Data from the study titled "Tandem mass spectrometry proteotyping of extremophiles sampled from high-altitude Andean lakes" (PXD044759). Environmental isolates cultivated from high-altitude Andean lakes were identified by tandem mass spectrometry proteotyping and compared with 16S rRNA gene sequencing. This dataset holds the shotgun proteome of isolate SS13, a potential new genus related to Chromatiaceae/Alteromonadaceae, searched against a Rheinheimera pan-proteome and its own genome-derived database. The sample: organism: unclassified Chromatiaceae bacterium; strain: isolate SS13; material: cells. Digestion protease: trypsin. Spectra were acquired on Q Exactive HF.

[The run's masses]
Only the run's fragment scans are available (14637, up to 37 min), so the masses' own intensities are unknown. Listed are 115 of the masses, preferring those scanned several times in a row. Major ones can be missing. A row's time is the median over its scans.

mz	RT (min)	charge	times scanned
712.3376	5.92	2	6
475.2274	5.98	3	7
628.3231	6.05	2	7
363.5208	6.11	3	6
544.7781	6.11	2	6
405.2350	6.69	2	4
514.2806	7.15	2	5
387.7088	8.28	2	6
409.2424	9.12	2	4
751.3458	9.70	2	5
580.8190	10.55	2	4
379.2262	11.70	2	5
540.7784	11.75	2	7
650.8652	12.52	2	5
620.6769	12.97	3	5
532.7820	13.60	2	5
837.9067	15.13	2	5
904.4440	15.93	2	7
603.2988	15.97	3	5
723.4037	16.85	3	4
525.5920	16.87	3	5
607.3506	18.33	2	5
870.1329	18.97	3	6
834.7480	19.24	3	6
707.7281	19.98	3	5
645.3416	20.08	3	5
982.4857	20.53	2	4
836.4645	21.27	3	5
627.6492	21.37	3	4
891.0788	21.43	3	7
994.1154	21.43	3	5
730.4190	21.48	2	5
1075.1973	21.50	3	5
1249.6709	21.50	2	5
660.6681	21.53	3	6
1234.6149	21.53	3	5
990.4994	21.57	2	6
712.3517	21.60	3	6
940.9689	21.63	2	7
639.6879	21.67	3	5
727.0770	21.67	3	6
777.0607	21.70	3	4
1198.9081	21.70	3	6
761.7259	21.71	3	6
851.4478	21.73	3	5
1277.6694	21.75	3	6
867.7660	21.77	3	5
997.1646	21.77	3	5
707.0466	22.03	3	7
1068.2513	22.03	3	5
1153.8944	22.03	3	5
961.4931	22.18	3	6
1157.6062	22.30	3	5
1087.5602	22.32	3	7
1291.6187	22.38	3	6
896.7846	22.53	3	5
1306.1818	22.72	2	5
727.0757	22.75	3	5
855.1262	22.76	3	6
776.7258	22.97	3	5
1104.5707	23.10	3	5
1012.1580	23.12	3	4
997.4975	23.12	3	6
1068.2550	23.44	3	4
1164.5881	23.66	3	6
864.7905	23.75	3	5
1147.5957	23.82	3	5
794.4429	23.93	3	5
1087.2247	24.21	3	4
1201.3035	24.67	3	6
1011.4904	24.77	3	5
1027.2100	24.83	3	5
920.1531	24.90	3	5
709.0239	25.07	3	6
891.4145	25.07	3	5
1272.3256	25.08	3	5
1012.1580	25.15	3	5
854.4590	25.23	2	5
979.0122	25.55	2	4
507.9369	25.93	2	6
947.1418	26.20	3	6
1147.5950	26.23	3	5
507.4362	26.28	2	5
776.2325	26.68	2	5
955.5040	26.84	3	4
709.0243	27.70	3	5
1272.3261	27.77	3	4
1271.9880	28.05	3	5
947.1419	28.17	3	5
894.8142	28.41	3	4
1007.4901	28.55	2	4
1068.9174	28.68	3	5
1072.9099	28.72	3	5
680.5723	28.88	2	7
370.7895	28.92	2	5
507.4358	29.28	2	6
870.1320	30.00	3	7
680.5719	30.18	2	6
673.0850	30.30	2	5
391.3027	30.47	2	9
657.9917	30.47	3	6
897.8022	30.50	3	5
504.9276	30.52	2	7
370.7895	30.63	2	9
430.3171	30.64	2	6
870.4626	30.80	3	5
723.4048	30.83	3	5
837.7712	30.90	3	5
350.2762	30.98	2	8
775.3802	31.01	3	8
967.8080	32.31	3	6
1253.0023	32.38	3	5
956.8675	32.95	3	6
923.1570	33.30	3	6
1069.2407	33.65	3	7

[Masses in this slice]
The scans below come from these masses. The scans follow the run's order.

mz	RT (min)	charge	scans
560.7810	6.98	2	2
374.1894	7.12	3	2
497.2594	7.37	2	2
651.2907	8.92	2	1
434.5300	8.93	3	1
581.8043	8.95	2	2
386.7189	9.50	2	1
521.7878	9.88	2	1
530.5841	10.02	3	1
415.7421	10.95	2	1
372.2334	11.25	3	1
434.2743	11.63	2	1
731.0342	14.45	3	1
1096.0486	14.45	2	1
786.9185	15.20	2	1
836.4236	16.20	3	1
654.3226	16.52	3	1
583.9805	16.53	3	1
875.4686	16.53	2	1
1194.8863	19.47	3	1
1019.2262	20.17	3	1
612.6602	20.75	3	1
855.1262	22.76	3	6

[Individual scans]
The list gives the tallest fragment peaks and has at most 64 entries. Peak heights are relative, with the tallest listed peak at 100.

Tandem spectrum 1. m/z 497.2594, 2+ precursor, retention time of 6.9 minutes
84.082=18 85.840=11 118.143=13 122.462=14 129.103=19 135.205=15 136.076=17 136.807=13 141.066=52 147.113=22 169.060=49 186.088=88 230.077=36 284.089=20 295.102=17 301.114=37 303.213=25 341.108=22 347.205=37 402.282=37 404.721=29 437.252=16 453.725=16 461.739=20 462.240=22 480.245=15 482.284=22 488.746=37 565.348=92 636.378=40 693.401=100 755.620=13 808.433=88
Peak annotations: 147.113 y1 +K | 303.213 y2 +R | 402.282 y3 +V | 565.348 y4 +Y | 636.378 y5 +A | 693.401 y6 +G | 347.205 y6^2 | 808.433 y7 +D | 404.721 y7^2 | 461.739 y8^2 +N | 186.088 b2 +AN | 301.114 b3 +D | 129.103 y1-H2O | 169.060 b2-NH3 | 284.089 b3-NH3 | 341.108 b4-NH3 | 488.746 precursor-NH3^2 | 230.077 int. ND | 84.082 imm K-NH3 | 136.076 imm Y | 462.240 y8^2 isotope
Match: ANDGAYVRK
Match confidence: secure

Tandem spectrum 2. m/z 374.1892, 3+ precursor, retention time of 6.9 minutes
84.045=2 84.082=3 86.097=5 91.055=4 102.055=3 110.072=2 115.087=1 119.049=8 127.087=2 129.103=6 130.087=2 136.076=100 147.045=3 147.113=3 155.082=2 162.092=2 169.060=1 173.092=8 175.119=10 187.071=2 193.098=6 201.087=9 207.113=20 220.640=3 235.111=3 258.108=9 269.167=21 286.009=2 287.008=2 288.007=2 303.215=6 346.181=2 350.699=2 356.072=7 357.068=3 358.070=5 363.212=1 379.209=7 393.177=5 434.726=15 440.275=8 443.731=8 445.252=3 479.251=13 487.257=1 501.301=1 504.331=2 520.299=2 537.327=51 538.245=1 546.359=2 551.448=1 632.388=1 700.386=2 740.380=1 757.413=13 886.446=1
Peak annotations: 175.119 y1 +R | 303.215 y2 +K | 440.275 y3 +H | 220.640 y3^2 | 537.327 y4 +P | 269.167 y4^2 | 700.386 y5 +Y | 350.699 y5^2 | 757.413 y6 +G | 379.209 y6^2 | 886.446 y7 +E | 443.731 y7^2 | 479.251 y8^2 +A | 235.111 b2 +YA | 520.299 y4-NH3 | 740.380 y6-NH3 | 434.726 y7-H2O^2 | 207.113 a2 | 169.060 int. EG-H2O | 173.092 int. AE-CO | 187.071 int. EG | 201.087 int. AE | 258.108 int. AEG | 363.212 int. PHK | 84.045 imm E-H2O | 84.082 imm K-NH3 | 102.055 imm E | 110.072 imm H | 136.076 imm Y
Match: YAEGYPHKR
Match confidence: secure

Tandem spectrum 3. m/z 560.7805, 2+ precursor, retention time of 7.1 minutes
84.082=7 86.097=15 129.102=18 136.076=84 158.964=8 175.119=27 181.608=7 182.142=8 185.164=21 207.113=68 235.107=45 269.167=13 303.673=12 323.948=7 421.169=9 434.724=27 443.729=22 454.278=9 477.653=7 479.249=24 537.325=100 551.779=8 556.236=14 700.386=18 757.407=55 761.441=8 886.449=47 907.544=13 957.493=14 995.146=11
Same neutral mass as scan 2, in a different charge state and at about the same time. Shared peaks include that scan's y1, y4, y4^2, y5, y6, y7, y7^2 and y8^2.
Peak annotations: 175.119 y1 +R | 537.325 y4 +PHK | 269.167 y4^2 | 700.386 y5 +Y | 757.407 y6 +G | 886.449 y7 +E | 443.729 y7^2 | 957.493 y8 +A | 479.249 y8^2 | 235.107 b2 +YA | 421.169 b4 +EG | 434.724 y7-H2O^2 | 207.113 a2 | 551.779 precursor-H2O^2 | 84.082 imm K-NH3 | 136.076 imm Y
Match: YAEGYPHKR
Match confidence: secure

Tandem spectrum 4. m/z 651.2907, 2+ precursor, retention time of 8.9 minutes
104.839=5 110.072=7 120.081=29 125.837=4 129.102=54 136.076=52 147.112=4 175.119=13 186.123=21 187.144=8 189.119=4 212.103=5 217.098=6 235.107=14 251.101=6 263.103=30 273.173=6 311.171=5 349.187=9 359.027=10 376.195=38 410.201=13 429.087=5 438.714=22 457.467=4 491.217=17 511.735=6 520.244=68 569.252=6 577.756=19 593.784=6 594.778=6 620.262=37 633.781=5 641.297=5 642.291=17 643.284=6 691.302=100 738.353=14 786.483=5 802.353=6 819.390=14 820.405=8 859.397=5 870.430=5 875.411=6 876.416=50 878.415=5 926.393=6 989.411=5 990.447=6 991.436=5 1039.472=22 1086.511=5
Peak annotations: 175.119 y1 +R | 620.262 y5 | 691.302 y6 +A | 819.390 y7 +K | 410.201 y7^2 | 876.416 y8 +G | 438.714 y8^2 | 1039.472 y9 +Y | 520.244 y9^2 | 577.756 y10^2 +D | 263.103 b2 +FD | 859.397 y8-NH3 | 511.735 y9-NH3^2 | 235.107 a2 | 642.291 precursor-H2O^2 | 186.123 int. GK | 349.187 int. YGK | 120.081 imm F | 136.076 imm Y
Match: FDYGKADSENR
Match confidence: secure

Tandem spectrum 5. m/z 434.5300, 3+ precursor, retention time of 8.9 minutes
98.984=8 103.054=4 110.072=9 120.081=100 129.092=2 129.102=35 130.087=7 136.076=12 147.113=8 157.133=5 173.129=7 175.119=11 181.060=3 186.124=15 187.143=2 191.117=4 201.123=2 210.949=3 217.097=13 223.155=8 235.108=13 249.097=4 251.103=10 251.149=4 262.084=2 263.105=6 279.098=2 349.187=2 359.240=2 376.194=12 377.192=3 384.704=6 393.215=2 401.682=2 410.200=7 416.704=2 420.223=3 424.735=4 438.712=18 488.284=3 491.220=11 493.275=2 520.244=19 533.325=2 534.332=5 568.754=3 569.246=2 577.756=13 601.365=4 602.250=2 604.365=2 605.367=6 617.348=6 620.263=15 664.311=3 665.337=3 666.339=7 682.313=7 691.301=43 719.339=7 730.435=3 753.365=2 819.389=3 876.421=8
Same neutral mass as scan 4, in a different charge state and at about the same time. Shared peaks include scan 4's y5, y6, y7, y7^2, y8, y8^2, y9^2 and y10^2.
Peak annotations: 175.119 y1 +R | 620.263 y5 | 691.301 y6 +A | 819.389 y7 +K | 410.200 y7^2 | 876.421 y8 +G | 438.712 y8^2 | 520.244 y9^2 +Y | 577.756 y10^2 +D | 263.105 b2 +FD | 682.313 b6 | 602.250 y5-H2O | 568.754 y10-H2O^2 | 569.246 y10-NH3^2 | 664.311 b6-H2O | 235.108 a2 | 186.124 int. GK | 251.103 int. DY-CO | 279.098 int. DY | 349.187 int. YGK | 420.223 int. YGKA | 120.081 imm F | 136.076 imm Y
Match: FDYGKADSENR
Match confidence: secure

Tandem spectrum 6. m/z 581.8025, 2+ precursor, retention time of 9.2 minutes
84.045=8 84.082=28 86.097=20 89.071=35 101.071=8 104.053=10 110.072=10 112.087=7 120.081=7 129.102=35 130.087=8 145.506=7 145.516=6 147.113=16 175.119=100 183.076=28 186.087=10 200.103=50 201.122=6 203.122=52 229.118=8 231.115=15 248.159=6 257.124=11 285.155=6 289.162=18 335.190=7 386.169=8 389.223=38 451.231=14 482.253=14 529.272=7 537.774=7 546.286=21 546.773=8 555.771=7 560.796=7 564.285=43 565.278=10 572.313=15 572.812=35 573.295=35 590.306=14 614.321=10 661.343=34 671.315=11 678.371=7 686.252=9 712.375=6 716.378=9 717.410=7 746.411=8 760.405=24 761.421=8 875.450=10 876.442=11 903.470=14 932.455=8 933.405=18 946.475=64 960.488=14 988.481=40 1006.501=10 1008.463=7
Peak annotations: no ion series assigned
Match: no confident match

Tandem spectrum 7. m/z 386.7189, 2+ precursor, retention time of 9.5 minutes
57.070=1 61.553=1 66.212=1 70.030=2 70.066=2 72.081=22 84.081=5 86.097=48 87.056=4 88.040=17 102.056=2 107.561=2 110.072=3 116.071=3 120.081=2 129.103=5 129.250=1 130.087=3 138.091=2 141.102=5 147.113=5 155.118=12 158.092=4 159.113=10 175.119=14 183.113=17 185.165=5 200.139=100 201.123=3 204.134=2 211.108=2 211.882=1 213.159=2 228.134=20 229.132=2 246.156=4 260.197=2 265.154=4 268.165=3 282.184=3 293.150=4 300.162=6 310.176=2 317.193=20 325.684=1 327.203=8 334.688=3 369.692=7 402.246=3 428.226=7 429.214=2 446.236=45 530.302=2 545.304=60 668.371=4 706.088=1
Peak annotations: 175.119 y1 +R | 246.156 y2 +A | 317.193 y3 +A | 446.236 y4 +E | 545.304 y5 +V | 228.134 b2 +NL | 327.203 b3 +V | 158.092 y1-NH3 | 229.132 y2-NH3 | 428.226 y4-H2O | 211.108 b2-NH3 | 310.176 b3-NH3 | 87.056 a1 | 200.139 a2 | 185.165 int. LV-CO | 213.159 int. LV | 72.081 imm V | 86.097 imm L/I | 102.056 imm E
Match: NLVEAAR
Match confidence: probable

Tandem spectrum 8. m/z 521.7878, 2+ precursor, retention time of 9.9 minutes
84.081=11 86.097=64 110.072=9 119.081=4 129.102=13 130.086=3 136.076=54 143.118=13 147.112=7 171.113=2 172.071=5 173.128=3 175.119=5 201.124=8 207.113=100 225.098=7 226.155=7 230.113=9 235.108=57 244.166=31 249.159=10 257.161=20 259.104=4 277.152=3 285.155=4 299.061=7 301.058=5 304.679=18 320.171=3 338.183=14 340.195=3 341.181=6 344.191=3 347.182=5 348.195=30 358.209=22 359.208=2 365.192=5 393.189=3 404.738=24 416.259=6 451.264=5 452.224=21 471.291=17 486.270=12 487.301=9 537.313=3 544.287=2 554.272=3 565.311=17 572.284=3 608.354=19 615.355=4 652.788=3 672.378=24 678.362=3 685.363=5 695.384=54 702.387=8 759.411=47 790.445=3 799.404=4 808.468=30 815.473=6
Peak annotations: 147.112 y1 +K | 244.166 y2 +P | 358.209 y3 +N | 471.291 y4 +L | 608.354 y5 +H | 304.679 y5^2 | 695.384 y6 +S | 808.468 y7 +L | 404.738 y7^2 | 486.270 y8^2 +Y | 235.108 b2 +AY | 348.195 b3 +L | 572.284 b5 +SH | 685.363 b6 +L | 799.404 b7 +N | 129.102 y1-H2O | 130.086 y1-NH3 | 226.155 y2-H2O | 340.195 y3-H2O | 341.181 y3-NH3 | 678.362 y6-NH3 | 790.445 y7-H2O | 554.272 b5-H2O | 207.113 a2 | 544.287 a5 | 173.128 int. LS-CO | 201.124 int. LS | 225.098 int. SH | 249.159 int. YL-CO | 277.152 int. YL | 320.171 int. LSH-H2O | 338.183 int. LSH | 365.192 int. HLN | 451.264 int. LSHL | 452.224 int. SHLN | 84.081 imm K-NH3 | 86.097 imm L/I | 110.072 imm H | 136.076 imm Y
Match: AYLSHLNPK
Match confidence: secure

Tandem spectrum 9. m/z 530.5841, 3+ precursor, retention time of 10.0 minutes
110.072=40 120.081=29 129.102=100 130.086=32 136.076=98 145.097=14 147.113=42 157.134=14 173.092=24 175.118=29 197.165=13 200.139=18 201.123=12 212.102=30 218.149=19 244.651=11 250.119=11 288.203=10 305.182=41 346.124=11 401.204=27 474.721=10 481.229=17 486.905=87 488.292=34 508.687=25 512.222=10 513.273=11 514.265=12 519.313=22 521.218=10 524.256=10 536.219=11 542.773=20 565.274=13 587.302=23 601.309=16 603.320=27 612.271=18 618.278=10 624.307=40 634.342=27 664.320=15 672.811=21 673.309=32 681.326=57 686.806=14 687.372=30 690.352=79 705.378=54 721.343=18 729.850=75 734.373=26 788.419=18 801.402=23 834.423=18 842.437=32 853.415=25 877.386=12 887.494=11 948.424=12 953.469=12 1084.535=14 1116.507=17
Peak annotations: 147.113 y1 +K | 218.149 y2 +A | 305.182 y3 +S | 519.313 y5 +TL | 634.342 y6 +D | 705.378 y7 +A | 842.437 y8 +H | 1084.535 y10 +NQ | 542.773 y10^2 | 624.307 y11^2 +Y | 681.326 y12^2 +N | 729.850 y13^2 +P | 486.905 y13^3 | 536.219 b9^2 | 686.806 b12^2 +TLS | 129.102 y1-H2O | 130.086 y1-NH3 | 200.139 y2-H2O | 201.123 y2-NH3 | 687.372 y7-H2O | 953.469 y9-NH3 | 672.811 y12-NH3^2 | 721.343 y13-NH3^2 | 212.102 int. PN | 401.204 int. ADTL | 110.072 imm H | 136.076 imm Y | 673.309 y12-NH3^2 isotope
Match: MPNYNQHADTLSAK
Match confidence: secure

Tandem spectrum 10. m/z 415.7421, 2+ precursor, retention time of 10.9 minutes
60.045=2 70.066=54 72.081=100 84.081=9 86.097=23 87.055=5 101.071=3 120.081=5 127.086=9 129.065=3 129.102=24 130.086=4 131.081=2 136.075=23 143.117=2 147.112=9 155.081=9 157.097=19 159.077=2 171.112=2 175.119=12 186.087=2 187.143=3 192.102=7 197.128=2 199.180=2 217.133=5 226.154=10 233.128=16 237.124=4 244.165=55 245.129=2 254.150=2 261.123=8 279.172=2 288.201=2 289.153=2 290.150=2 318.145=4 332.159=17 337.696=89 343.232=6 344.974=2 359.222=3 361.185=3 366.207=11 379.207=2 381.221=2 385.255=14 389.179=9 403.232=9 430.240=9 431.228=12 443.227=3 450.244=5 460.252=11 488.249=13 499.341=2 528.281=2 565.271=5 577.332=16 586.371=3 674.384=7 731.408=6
Peak annotations: 147.112 y1 +K | 244.165 y2 +P | 343.232 y3 +V | 577.332 y5 +YA | 674.384 y6 +P | 337.696 y6^2 | 731.408 y7 +G | 366.207 y7^2 | 157.097 b2 +VG | 254.150 b3 +P | 488.249 b5 +YA | 130.086 y1-NH3 | 129.102 a2 | 226.154 a3 | 460.252 a5 | 127.086 int. GP-CO | 143.117 int. AV-CO | 155.081 int. GP | 171.112 int. AV | 197.128 int. VP | 233.128 int. PY-CO | 261.123 int. PY | 318.145 int. GPY | 332.159 int. PYA | 389.179 int. GPYA | 431.228 int. PYAV | 528.281 int. PYAVP | 70.066 imm P | 72.081 imm V | 84.081 imm K-NH3 | 136.075 imm Y
Match: VGPYAVPK
Match confidence: secure

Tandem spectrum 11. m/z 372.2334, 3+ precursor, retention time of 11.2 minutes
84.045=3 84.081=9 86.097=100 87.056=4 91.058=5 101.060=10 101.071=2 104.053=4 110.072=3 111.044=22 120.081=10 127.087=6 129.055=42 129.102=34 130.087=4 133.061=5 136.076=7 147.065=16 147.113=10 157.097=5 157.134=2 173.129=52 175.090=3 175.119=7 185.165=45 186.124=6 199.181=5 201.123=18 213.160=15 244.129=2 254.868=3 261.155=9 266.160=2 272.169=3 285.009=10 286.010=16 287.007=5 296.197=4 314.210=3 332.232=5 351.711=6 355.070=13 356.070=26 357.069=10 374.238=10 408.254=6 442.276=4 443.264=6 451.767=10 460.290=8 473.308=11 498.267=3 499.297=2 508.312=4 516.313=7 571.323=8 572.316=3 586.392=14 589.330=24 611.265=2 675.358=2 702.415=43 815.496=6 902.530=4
Peak annotations: 147.113 y1 +K | 332.232 y3 +GK | 460.290 y4 +Q | 589.330 y5 +E | 702.415 y6 +I | 351.711 y6^2 | 815.496 y7 +L | 408.254 y7^2 | 902.530 y8 +S | 451.767 y8^2 | 508.312 y9^2 +L | 213.160 b2 +VL | 129.102 y1-H2O | 130.087 y1-NH3 | 442.276 y4-H2O | 443.264 y4-NH3 | 571.323 y5-H2O | 185.165 a2 | 173.129 int. LS-CO | 186.124 int. GK | 201.123 int. LS | 296.197 int. LSL-H2O | 314.210 int. LSL | 84.045 imm E-H2O | 84.081 imm K-NH3 | 86.097 imm L/I | 101.071 imm Q
Match: VLSLIEQGKK
Match confidence: secure

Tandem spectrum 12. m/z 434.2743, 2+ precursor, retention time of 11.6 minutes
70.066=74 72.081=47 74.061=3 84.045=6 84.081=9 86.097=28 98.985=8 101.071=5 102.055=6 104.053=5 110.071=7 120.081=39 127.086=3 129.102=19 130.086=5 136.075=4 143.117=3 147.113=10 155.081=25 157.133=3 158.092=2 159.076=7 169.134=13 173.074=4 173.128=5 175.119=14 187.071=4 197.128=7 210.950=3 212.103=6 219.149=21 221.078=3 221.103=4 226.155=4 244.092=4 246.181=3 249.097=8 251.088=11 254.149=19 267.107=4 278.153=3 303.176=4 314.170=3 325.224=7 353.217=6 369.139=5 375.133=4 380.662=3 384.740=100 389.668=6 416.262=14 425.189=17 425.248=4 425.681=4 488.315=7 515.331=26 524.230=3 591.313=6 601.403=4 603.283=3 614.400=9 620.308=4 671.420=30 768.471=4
Peak annotations: 175.119 y1 +R | 303.176 y2 +Q | 416.262 y3 +I | 515.331 y4 +V | 614.400 y5 +V | 671.420 y6 +G | 768.471 y7 +P | 384.740 y7^2 | 197.128 b2 +VP | 254.149 b3 +G | 353.217 b4 +V | 158.092 y1-NH3 | 169.134 a2 | 226.155 a3 | 325.224 a4 | 127.086 int. PG-CO | 155.081 int. PG | 70.066 imm P | 72.081 imm V | 84.045 imm Q-NH3 | 86.097 imm L/I | 101.071 imm Q
Match: VPGVVIQR
Match confidence: secure

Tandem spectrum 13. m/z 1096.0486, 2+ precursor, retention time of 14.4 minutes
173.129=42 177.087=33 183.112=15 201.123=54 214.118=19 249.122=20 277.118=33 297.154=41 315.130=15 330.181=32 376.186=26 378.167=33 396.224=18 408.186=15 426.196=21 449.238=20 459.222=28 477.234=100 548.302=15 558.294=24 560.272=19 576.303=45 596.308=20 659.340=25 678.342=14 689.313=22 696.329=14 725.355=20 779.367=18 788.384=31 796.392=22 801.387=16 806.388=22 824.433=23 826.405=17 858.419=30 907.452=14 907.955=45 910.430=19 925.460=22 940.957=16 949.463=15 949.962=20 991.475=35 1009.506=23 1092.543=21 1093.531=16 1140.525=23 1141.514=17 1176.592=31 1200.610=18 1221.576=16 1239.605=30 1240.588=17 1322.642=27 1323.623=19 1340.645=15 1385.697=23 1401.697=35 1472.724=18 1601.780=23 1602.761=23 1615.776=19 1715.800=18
Peak annotations: 177.087 y2 +TG | 1200.610 y12 | 1385.697 y14 +GQ | 1615.776 y16 +TE | 201.123 b2 +VT | 477.234 b4 +FE | 576.303 b5 +V | 806.388 b7 +TE | 991.475 b9 +GQ | 1176.592 b11 +KG | 1401.697 b13 +PQ | 1472.724 b14 +A | 1601.780 b15 +E | 801.387 b15^2 | 1715.800 b16 +N | 858.419 b16^2 | 907.955 b17^2 +V | 183.112 b2-H2O | 330.181 b3-H2O | 459.222 b4-H2O | 558.294 b5-H2O | 659.340 b6-H2O | 788.384 b7-H2O | 949.463 b18-H2O^2 | 949.962 b18-NH3^2 | 173.129 a2 | 449.238 a4 | 214.118 int. NV | 249.122 int. TF | 277.118 int. FE | 297.154 int. PQA | 315.130 int. EGQ | 376.186 int. FEV | 378.167 int. TFE | 426.196 int. PQAE
Match: VTFEVTEGQKGPQAENVTVTG
Match confidence: secure

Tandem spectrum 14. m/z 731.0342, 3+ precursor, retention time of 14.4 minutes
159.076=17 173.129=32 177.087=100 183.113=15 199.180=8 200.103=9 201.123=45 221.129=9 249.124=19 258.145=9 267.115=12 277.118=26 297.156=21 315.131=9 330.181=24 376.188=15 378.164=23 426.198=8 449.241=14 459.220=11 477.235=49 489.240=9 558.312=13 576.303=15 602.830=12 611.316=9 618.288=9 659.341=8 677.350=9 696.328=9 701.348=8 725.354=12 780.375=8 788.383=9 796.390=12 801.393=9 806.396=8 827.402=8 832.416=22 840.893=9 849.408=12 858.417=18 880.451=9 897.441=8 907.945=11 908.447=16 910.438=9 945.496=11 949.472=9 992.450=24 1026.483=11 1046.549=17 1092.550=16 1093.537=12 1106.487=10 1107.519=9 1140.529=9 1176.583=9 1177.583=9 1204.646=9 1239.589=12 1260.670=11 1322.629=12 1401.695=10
Same neutral mass as scan 13, in a different charge state and at about the same time. The peaks in common include that scan's b5, b7, b11, b13, b15^2, b16^2, b17^2 and y2.
Peak annotations: 177.087 y2 +TG | 201.123 b2 +VT | 477.235 b4 +FE | 576.303 b5 +V | 677.350 b6 +T | 806.396 b7 +E | 1176.583 b11 | 1401.695 b13 +PQ | 701.348 b13^2 | 801.393 b15^2 +AE | 858.417 b16^2 +N | 907.945 b17^2 +V | 159.076 y2-H2O | 258.145 y3-H2O | 183.113 b2-H2O | 330.181 b3-H2O | 459.220 b4-H2O | 659.341 b6-H2O | 788.383 b7-H2O | 849.408 b16-H2O^2 | 949.472 b18-H2O^2 | 173.129 a2 | 449.241 a4 | 725.354 precursor-NH3^3 | 200.103 int. QA | 221.129 int. TF-CO | 249.124 int. TF | 277.118 int. FE | 297.156 int. PQA | 315.131 int. EGQ | 376.188 int. FEV | 378.164 int. TFE | 426.198 int. PQAE | 908.447 b17^2 isotope | 1177.583 b11 isotope
Match: VTFEVTEGQKGPQAENVTVTG
Match confidence: secure

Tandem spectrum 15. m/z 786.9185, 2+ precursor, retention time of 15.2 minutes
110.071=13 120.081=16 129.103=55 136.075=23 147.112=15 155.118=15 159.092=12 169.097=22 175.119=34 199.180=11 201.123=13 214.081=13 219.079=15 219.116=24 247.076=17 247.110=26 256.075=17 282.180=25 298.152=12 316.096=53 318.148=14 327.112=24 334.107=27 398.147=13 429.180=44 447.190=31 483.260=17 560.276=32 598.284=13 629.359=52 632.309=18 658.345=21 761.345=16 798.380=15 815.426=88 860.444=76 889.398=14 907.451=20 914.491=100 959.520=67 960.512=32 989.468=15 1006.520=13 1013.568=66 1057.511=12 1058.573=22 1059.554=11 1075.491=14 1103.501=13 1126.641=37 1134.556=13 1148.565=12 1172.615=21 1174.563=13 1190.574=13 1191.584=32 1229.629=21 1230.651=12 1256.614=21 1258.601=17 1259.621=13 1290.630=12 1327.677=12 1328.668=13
Peak annotations: no ion series assigned
Match: no confident match

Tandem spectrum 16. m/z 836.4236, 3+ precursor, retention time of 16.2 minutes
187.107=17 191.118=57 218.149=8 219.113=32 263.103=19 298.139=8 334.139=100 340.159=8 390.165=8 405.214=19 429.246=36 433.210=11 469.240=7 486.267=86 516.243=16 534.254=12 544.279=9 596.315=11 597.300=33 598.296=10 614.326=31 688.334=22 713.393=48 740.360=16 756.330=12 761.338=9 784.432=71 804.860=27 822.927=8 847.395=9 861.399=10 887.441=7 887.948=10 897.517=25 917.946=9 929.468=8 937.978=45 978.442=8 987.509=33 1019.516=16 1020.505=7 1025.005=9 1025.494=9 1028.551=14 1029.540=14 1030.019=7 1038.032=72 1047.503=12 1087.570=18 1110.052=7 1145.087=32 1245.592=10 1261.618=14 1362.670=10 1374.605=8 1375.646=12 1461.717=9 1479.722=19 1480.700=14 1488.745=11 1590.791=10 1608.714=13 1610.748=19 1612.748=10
Peak annotations: 218.149 y2 +AK | 429.246 y4 +PN | 486.267 y5 +G | 614.326 y6 +Q | 713.393 y7 +V | 784.432 y8 +A | 897.517 y9 +I | 1028.551 y10 +M | 1488.745 y14 | 822.927 y15^2 +R | 887.441 y16^2 +E | 937.978 y17^2 +T | 987.509 y18^2 +V | 1038.032 y19^2 +T | 1087.570 y20^2 +V | 1145.087 y21^2 +D | 219.113 b2 +AF | 334.139 b3 +D | 433.210 b4 +V | 534.254 b5 +T | 1019.516 b9 | 1261.618 b11 +P(+15.99)E | 1479.722 b13 +FA | 740.360 b13^2 | 1610.748 b14 +M | 469.240 y5-NH3 | 597.300 y6-NH3 | 929.468 y17-NH3^2 | 516.243 b5-H2O | 1461.717 b13-H2O | 191.118 a2 | 405.214 a4 | 263.103 int. FD | 340.159 int. GPNA | 390.165 int. P(+15.99)EF | 887.948 y16^2 isotope
Match: AFDVTVTERP(+15.99)EFAMIAVQGPNAK
Match confidence: probable
Next best: AFDVTVTERPEFAM(+15.99)IAVQGPNAK [outside chance]

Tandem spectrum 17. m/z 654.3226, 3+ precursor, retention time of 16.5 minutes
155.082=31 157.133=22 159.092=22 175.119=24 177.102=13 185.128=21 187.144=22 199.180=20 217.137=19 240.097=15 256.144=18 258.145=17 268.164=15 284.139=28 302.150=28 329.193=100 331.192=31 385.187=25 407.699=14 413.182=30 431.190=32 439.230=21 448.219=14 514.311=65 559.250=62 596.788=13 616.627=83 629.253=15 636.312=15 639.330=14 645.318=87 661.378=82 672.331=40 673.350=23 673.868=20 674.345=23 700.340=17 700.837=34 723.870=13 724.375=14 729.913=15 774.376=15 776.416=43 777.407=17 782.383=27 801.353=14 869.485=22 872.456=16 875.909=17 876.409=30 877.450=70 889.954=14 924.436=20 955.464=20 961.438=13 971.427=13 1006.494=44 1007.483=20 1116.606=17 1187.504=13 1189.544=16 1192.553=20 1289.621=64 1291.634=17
Peak annotations: 175.119 y1 +R | 329.193 y3 +PG | 514.311 y5 +GK | 661.378 y6 +F | 331.192 y6^2 | 877.450 y8 +TD | 439.230 y8^2 | 1006.494 y9 +E | 596.788 y10^2 +W | 1289.621 y11 +P | 645.318 y11^2 | 875.909 y15^2 | 924.436 y16^2 +P | 616.627 y16^3 | 268.164 b3 +IPG | 672.331 b6 +FEQ | 955.464 b8 +PW | 636.312 y11-H2O^2 | 700.340 y12-H2O^2 | 700.837 y12-NH3^2 | 155.082 int. PG | 256.144 int. PW-CO | 284.139 int. PW | 302.150 int. PGF | 413.182 int. PWE | 431.190 int. PGFE | 448.219 int. DFGK | 559.250 int. PGFEQ | 629.253 int. PWETD | 159.092 imm W | 876.409 y15^2 isotope
Match: IPGFEQPWETDFGKPGR
Match confidence: secure

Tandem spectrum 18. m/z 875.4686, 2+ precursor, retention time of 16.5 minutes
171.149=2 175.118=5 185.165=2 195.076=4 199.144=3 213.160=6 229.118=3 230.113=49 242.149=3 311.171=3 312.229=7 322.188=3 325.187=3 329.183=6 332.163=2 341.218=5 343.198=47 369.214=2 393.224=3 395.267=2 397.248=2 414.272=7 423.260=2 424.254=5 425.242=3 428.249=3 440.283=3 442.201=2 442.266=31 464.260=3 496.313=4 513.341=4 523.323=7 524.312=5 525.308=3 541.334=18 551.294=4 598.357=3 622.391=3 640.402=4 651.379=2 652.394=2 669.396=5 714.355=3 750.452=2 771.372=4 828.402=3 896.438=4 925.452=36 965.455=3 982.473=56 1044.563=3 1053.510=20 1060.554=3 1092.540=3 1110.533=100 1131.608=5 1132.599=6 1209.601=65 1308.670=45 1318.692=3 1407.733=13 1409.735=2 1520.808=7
Peak annotations: 175.118 y1 +R | 322.188 y2 +F | 393.224 y3 +A | 464.260 y4 +A | 551.294 y5 +S | 714.355 y6 +Y | 771.372 y7 +G | 828.402 y8 +G | 925.452 y9 +P | 982.473 y10 +G | 1053.510 y11 +A | 1110.533 y12 +G | 1209.601 y13 +V | 1308.670 y14 +V | 1407.733 y15 +V | 1520.808 y16 +L | 230.113 b2 +TQ | 343.198 b3 +L | 442.266 b4 +V | 541.334 b5 +V | 640.402 b6 +V | 965.455 y10-NH3 | 325.187 b3-H2O | 424.254 b4-H2O | 425.242 b4-NH3 | 523.323 b5-H2O | 524.312 b5-NH3 | 622.391 b6-H2O | 750.452 b8-H2O | 414.272 a4 | 513.341 a5 | 171.149 int. VV-CO | 185.165 int. LV-CO | 199.144 int. VV | 213.160 int. LV | 242.149 int. QL | 312.229 int. LVV | 341.218 int. QLV
Match: TQLVVVGAGPGGYSAAFR
Match confidence: secure

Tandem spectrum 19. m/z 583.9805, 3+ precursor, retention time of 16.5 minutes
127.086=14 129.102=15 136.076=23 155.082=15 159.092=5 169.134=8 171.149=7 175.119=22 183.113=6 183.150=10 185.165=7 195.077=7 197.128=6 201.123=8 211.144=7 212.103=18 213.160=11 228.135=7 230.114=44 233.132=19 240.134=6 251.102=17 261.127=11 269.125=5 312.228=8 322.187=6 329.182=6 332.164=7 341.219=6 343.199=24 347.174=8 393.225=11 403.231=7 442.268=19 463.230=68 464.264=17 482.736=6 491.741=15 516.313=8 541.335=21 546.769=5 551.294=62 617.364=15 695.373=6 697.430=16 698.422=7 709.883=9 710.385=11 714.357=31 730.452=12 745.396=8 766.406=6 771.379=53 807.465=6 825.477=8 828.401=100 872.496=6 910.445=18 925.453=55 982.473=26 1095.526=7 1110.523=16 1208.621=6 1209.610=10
Same neutral mass as scan 18, in a different charge state and at about the same time. Recurring here: that scan's y5, y6, y7, y8, y9, y10, y12 and y13.
Peak annotations: 175.119 y1 +R | 322.187 y2 +F | 393.225 y3 +A | 464.264 y4 +A | 551.294 y5 +S | 714.357 y6 +Y | 771.379 y7 +G | 828.401 y8 +G | 925.453 y9 +P | 463.230 y9^2 | 982.473 y10 +G | 491.741 y10^2 | 1110.523 y12 +GA | 1209.610 y13 +V | 230.114 b2 +TQ | 343.199 b3 +L | 442.268 b4 +V | 541.335 b5 +V | 697.430 b7 +VG | 825.477 b9 +AG | 482.736 y10-H2O^2 | 546.769 y12-H2O^2 | 695.373 y15-H2O^2 | 212.103 b2-H2O | 127.086 int. GP-CO | 155.082 int. GP | 185.165 int. LV-CO | 213.160 int. LV | 228.135 int. VGA | 251.102 int. YS | 269.125 int. GPGG | 312.228 int. LVV | 341.219 int. QLV | 136.076 imm Y
Match: TQLVVVGAGPGGYSAAFR
Match confidence: secure

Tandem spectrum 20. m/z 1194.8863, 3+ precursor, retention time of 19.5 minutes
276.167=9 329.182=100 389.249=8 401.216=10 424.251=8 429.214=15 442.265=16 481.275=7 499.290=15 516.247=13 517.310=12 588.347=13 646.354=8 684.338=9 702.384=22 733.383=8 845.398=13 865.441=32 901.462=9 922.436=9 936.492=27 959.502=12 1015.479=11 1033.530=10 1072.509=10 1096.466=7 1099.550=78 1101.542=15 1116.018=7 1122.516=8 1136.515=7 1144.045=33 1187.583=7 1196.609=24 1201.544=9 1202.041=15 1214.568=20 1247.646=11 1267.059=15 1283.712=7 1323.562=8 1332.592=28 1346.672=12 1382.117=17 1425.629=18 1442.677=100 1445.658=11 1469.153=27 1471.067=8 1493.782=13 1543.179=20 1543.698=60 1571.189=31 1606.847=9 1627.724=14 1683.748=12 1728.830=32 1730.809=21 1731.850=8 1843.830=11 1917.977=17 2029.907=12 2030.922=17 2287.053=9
Peak annotations: 276.167 y2 +TR | 588.347 y5 +VNV | 702.384 y6 +N | 865.441 y7 +Y | 936.492 y8 +A | 1099.550 y9 +Y | 1214.568 y10 +D | 1442.677 y12 +PM | 1543.698 y13 +T | 1728.830 y15 +GK | 1843.830 y16 +D | 922.436 y16^2 | 2029.907 y18 +GE | 1015.479 y18^2 | 2287.053 y21 +GSL | 1144.045 y21^2 | 1201.544 y22^2 +D | 1267.059 y23^2 +M | 1332.592 y24^2 +M | 1382.117 y25^2 +V | 1425.629 y26^2 +S | 1469.153 y27^2 +S | 1571.189 y29^2 +GF | 1627.724 y30^2 +L | 329.182 b3 +SIQ | 442.265 b4 +L | 499.290 b5 +G | 646.354 b6 +F | 733.383 b7 +S | 1323.562 y24-H2O^2 | 424.251 b4-H2O | 481.275 b5-H2O | 901.462 b9-H2O | 1202.041 y22^2 isotope | 2030.922 y18 isotope
Match: SIQLGFSSVMMDGSLGEDGKTPMDYAYNVNVTR
Match confidence: secure

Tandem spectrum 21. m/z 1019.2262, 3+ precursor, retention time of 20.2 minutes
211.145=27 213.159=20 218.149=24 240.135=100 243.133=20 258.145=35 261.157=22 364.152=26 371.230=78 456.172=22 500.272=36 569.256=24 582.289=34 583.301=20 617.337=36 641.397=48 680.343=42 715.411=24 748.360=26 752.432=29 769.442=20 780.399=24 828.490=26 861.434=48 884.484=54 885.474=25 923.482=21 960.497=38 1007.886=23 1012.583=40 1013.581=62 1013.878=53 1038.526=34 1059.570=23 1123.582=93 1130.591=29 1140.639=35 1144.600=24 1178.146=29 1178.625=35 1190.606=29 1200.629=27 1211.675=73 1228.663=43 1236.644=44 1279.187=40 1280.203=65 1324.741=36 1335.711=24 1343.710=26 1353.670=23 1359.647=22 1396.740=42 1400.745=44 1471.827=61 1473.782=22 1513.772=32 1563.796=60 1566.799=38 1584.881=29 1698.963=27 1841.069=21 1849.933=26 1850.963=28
Peak annotations: 218.149 y2 +AK | 641.397 y6 | 884.484 y8 +DQ | 1012.583 y9 +K | 1140.639 y10 +Q | 1211.675 y11 +A | 1471.827 y13 +FL | 258.145 b2 +EK | 371.230 b3 +L | 500.272 b4 +E | 752.432 y7-NH3 | 240.135 b2-H2O | 583.301 b5-H2O | 1013.581 y9 isotope
Match: EKLETTDVDLAAALLFLAQKDQPLNVAK at M+1
Match confidence: probable

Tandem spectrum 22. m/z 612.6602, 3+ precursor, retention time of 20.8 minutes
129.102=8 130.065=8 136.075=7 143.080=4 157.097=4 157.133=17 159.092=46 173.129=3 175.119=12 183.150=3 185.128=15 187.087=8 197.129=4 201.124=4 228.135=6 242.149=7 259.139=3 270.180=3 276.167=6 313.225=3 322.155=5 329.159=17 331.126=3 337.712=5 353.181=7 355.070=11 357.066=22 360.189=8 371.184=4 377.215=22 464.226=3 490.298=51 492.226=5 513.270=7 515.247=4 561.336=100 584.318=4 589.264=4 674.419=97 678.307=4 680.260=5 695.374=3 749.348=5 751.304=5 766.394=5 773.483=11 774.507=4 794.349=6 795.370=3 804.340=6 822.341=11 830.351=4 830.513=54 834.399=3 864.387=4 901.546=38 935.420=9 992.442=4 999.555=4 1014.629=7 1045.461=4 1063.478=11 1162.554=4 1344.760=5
Peak annotations: 175.119 y1 +R | 276.167 y2 +T | 377.215 y3 +T | 490.298 y4 +I | 561.336 y5 +A | 674.419 y6 +I | 337.712 y6^2 | 773.483 y7 +V | 830.513 y8 +G | 901.546 y9 +A | 1014.629 y10 +L | 1344.760 y14 | 143.080 b2 +AA | 329.159 b3 +W | 492.226 b4 +Y | 751.304 b7 +GSD | 822.341 b8 +A | 935.420 b9 +L | 1063.478 b11 +AG | 1162.554 b12 +V | 259.139 y2-NH3 | 360.189 y3-NH3 | 804.340 b8-H2O | 1045.461 b11-H2O | 464.226 a4 | 794.349 a8 | 129.102 int. GV-CO | 157.097 int. GV | 157.133 int. AL-CO | 185.128 int. AL | 228.135 int. AGV | 242.149 int. LAG | 270.180 int. GVI | 331.126 int. GSDA | 136.075 imm Y | 159.092 imm W
Match: AAWYGSDALAGVIAITTR
Match confidence: secure

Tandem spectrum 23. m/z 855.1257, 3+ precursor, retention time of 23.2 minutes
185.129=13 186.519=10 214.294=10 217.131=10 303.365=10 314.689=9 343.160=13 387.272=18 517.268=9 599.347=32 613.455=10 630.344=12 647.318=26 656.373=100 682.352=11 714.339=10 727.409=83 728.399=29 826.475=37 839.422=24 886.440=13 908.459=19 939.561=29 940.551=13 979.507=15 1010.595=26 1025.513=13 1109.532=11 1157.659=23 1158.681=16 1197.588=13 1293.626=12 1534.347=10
Peak annotations: 387.272 y3 +VIR | 599.347 y5 +PD | 656.373 y6 +G | 727.409 y7 +A | 826.475 y8 +V | 939.561 y9 +L | 185.129 int. LA
Match: ARDFFLAAADQGLM(+15.99)VLVAGPDVIR at M+2
Match confidence: probable

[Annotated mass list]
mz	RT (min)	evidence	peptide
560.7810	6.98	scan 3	YAEGYPHKR
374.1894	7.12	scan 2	YAEGYPHKR
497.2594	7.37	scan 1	ANDGAYVRK
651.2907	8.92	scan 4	FDYGKADSENR
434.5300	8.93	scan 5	FDYGKADSENR
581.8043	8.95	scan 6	not assigned
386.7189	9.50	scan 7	NLVEAAR
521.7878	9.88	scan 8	AYLSHLNPK
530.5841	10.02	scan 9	MPNYNQHADTLSAK
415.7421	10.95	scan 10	VGPYAVPK
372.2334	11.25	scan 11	VLSLIEQGKK
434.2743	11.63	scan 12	VPGVVIQR
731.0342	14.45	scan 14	VTFEVTEGQKGPQAENVTVTG
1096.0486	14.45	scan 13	VTFEVTEGQKGPQAENVTVTG
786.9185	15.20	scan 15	not assigned
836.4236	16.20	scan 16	AFDVTVTERP(+15.99)EFAMIAVQGPNAK (site uncertain)
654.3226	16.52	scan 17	IPGFEQPWETDFGKPGR
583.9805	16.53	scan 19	TQLVVVGAGPGGYSAAFR
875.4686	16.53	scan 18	TQLVVVGAGPGGYSAAFR
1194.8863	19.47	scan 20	SIQLGFSSVMMDGSLGEDGKTPMDYAYNVNVTR
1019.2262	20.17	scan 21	EKLETTDVDLAAALLFLAQKDQPLNVAK at M+1
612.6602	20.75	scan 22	AAWYGSDALAGVIAITTR
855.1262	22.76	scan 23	ARDFFLAAADQGLM(+15.99)VLVAGPDVIR at M+2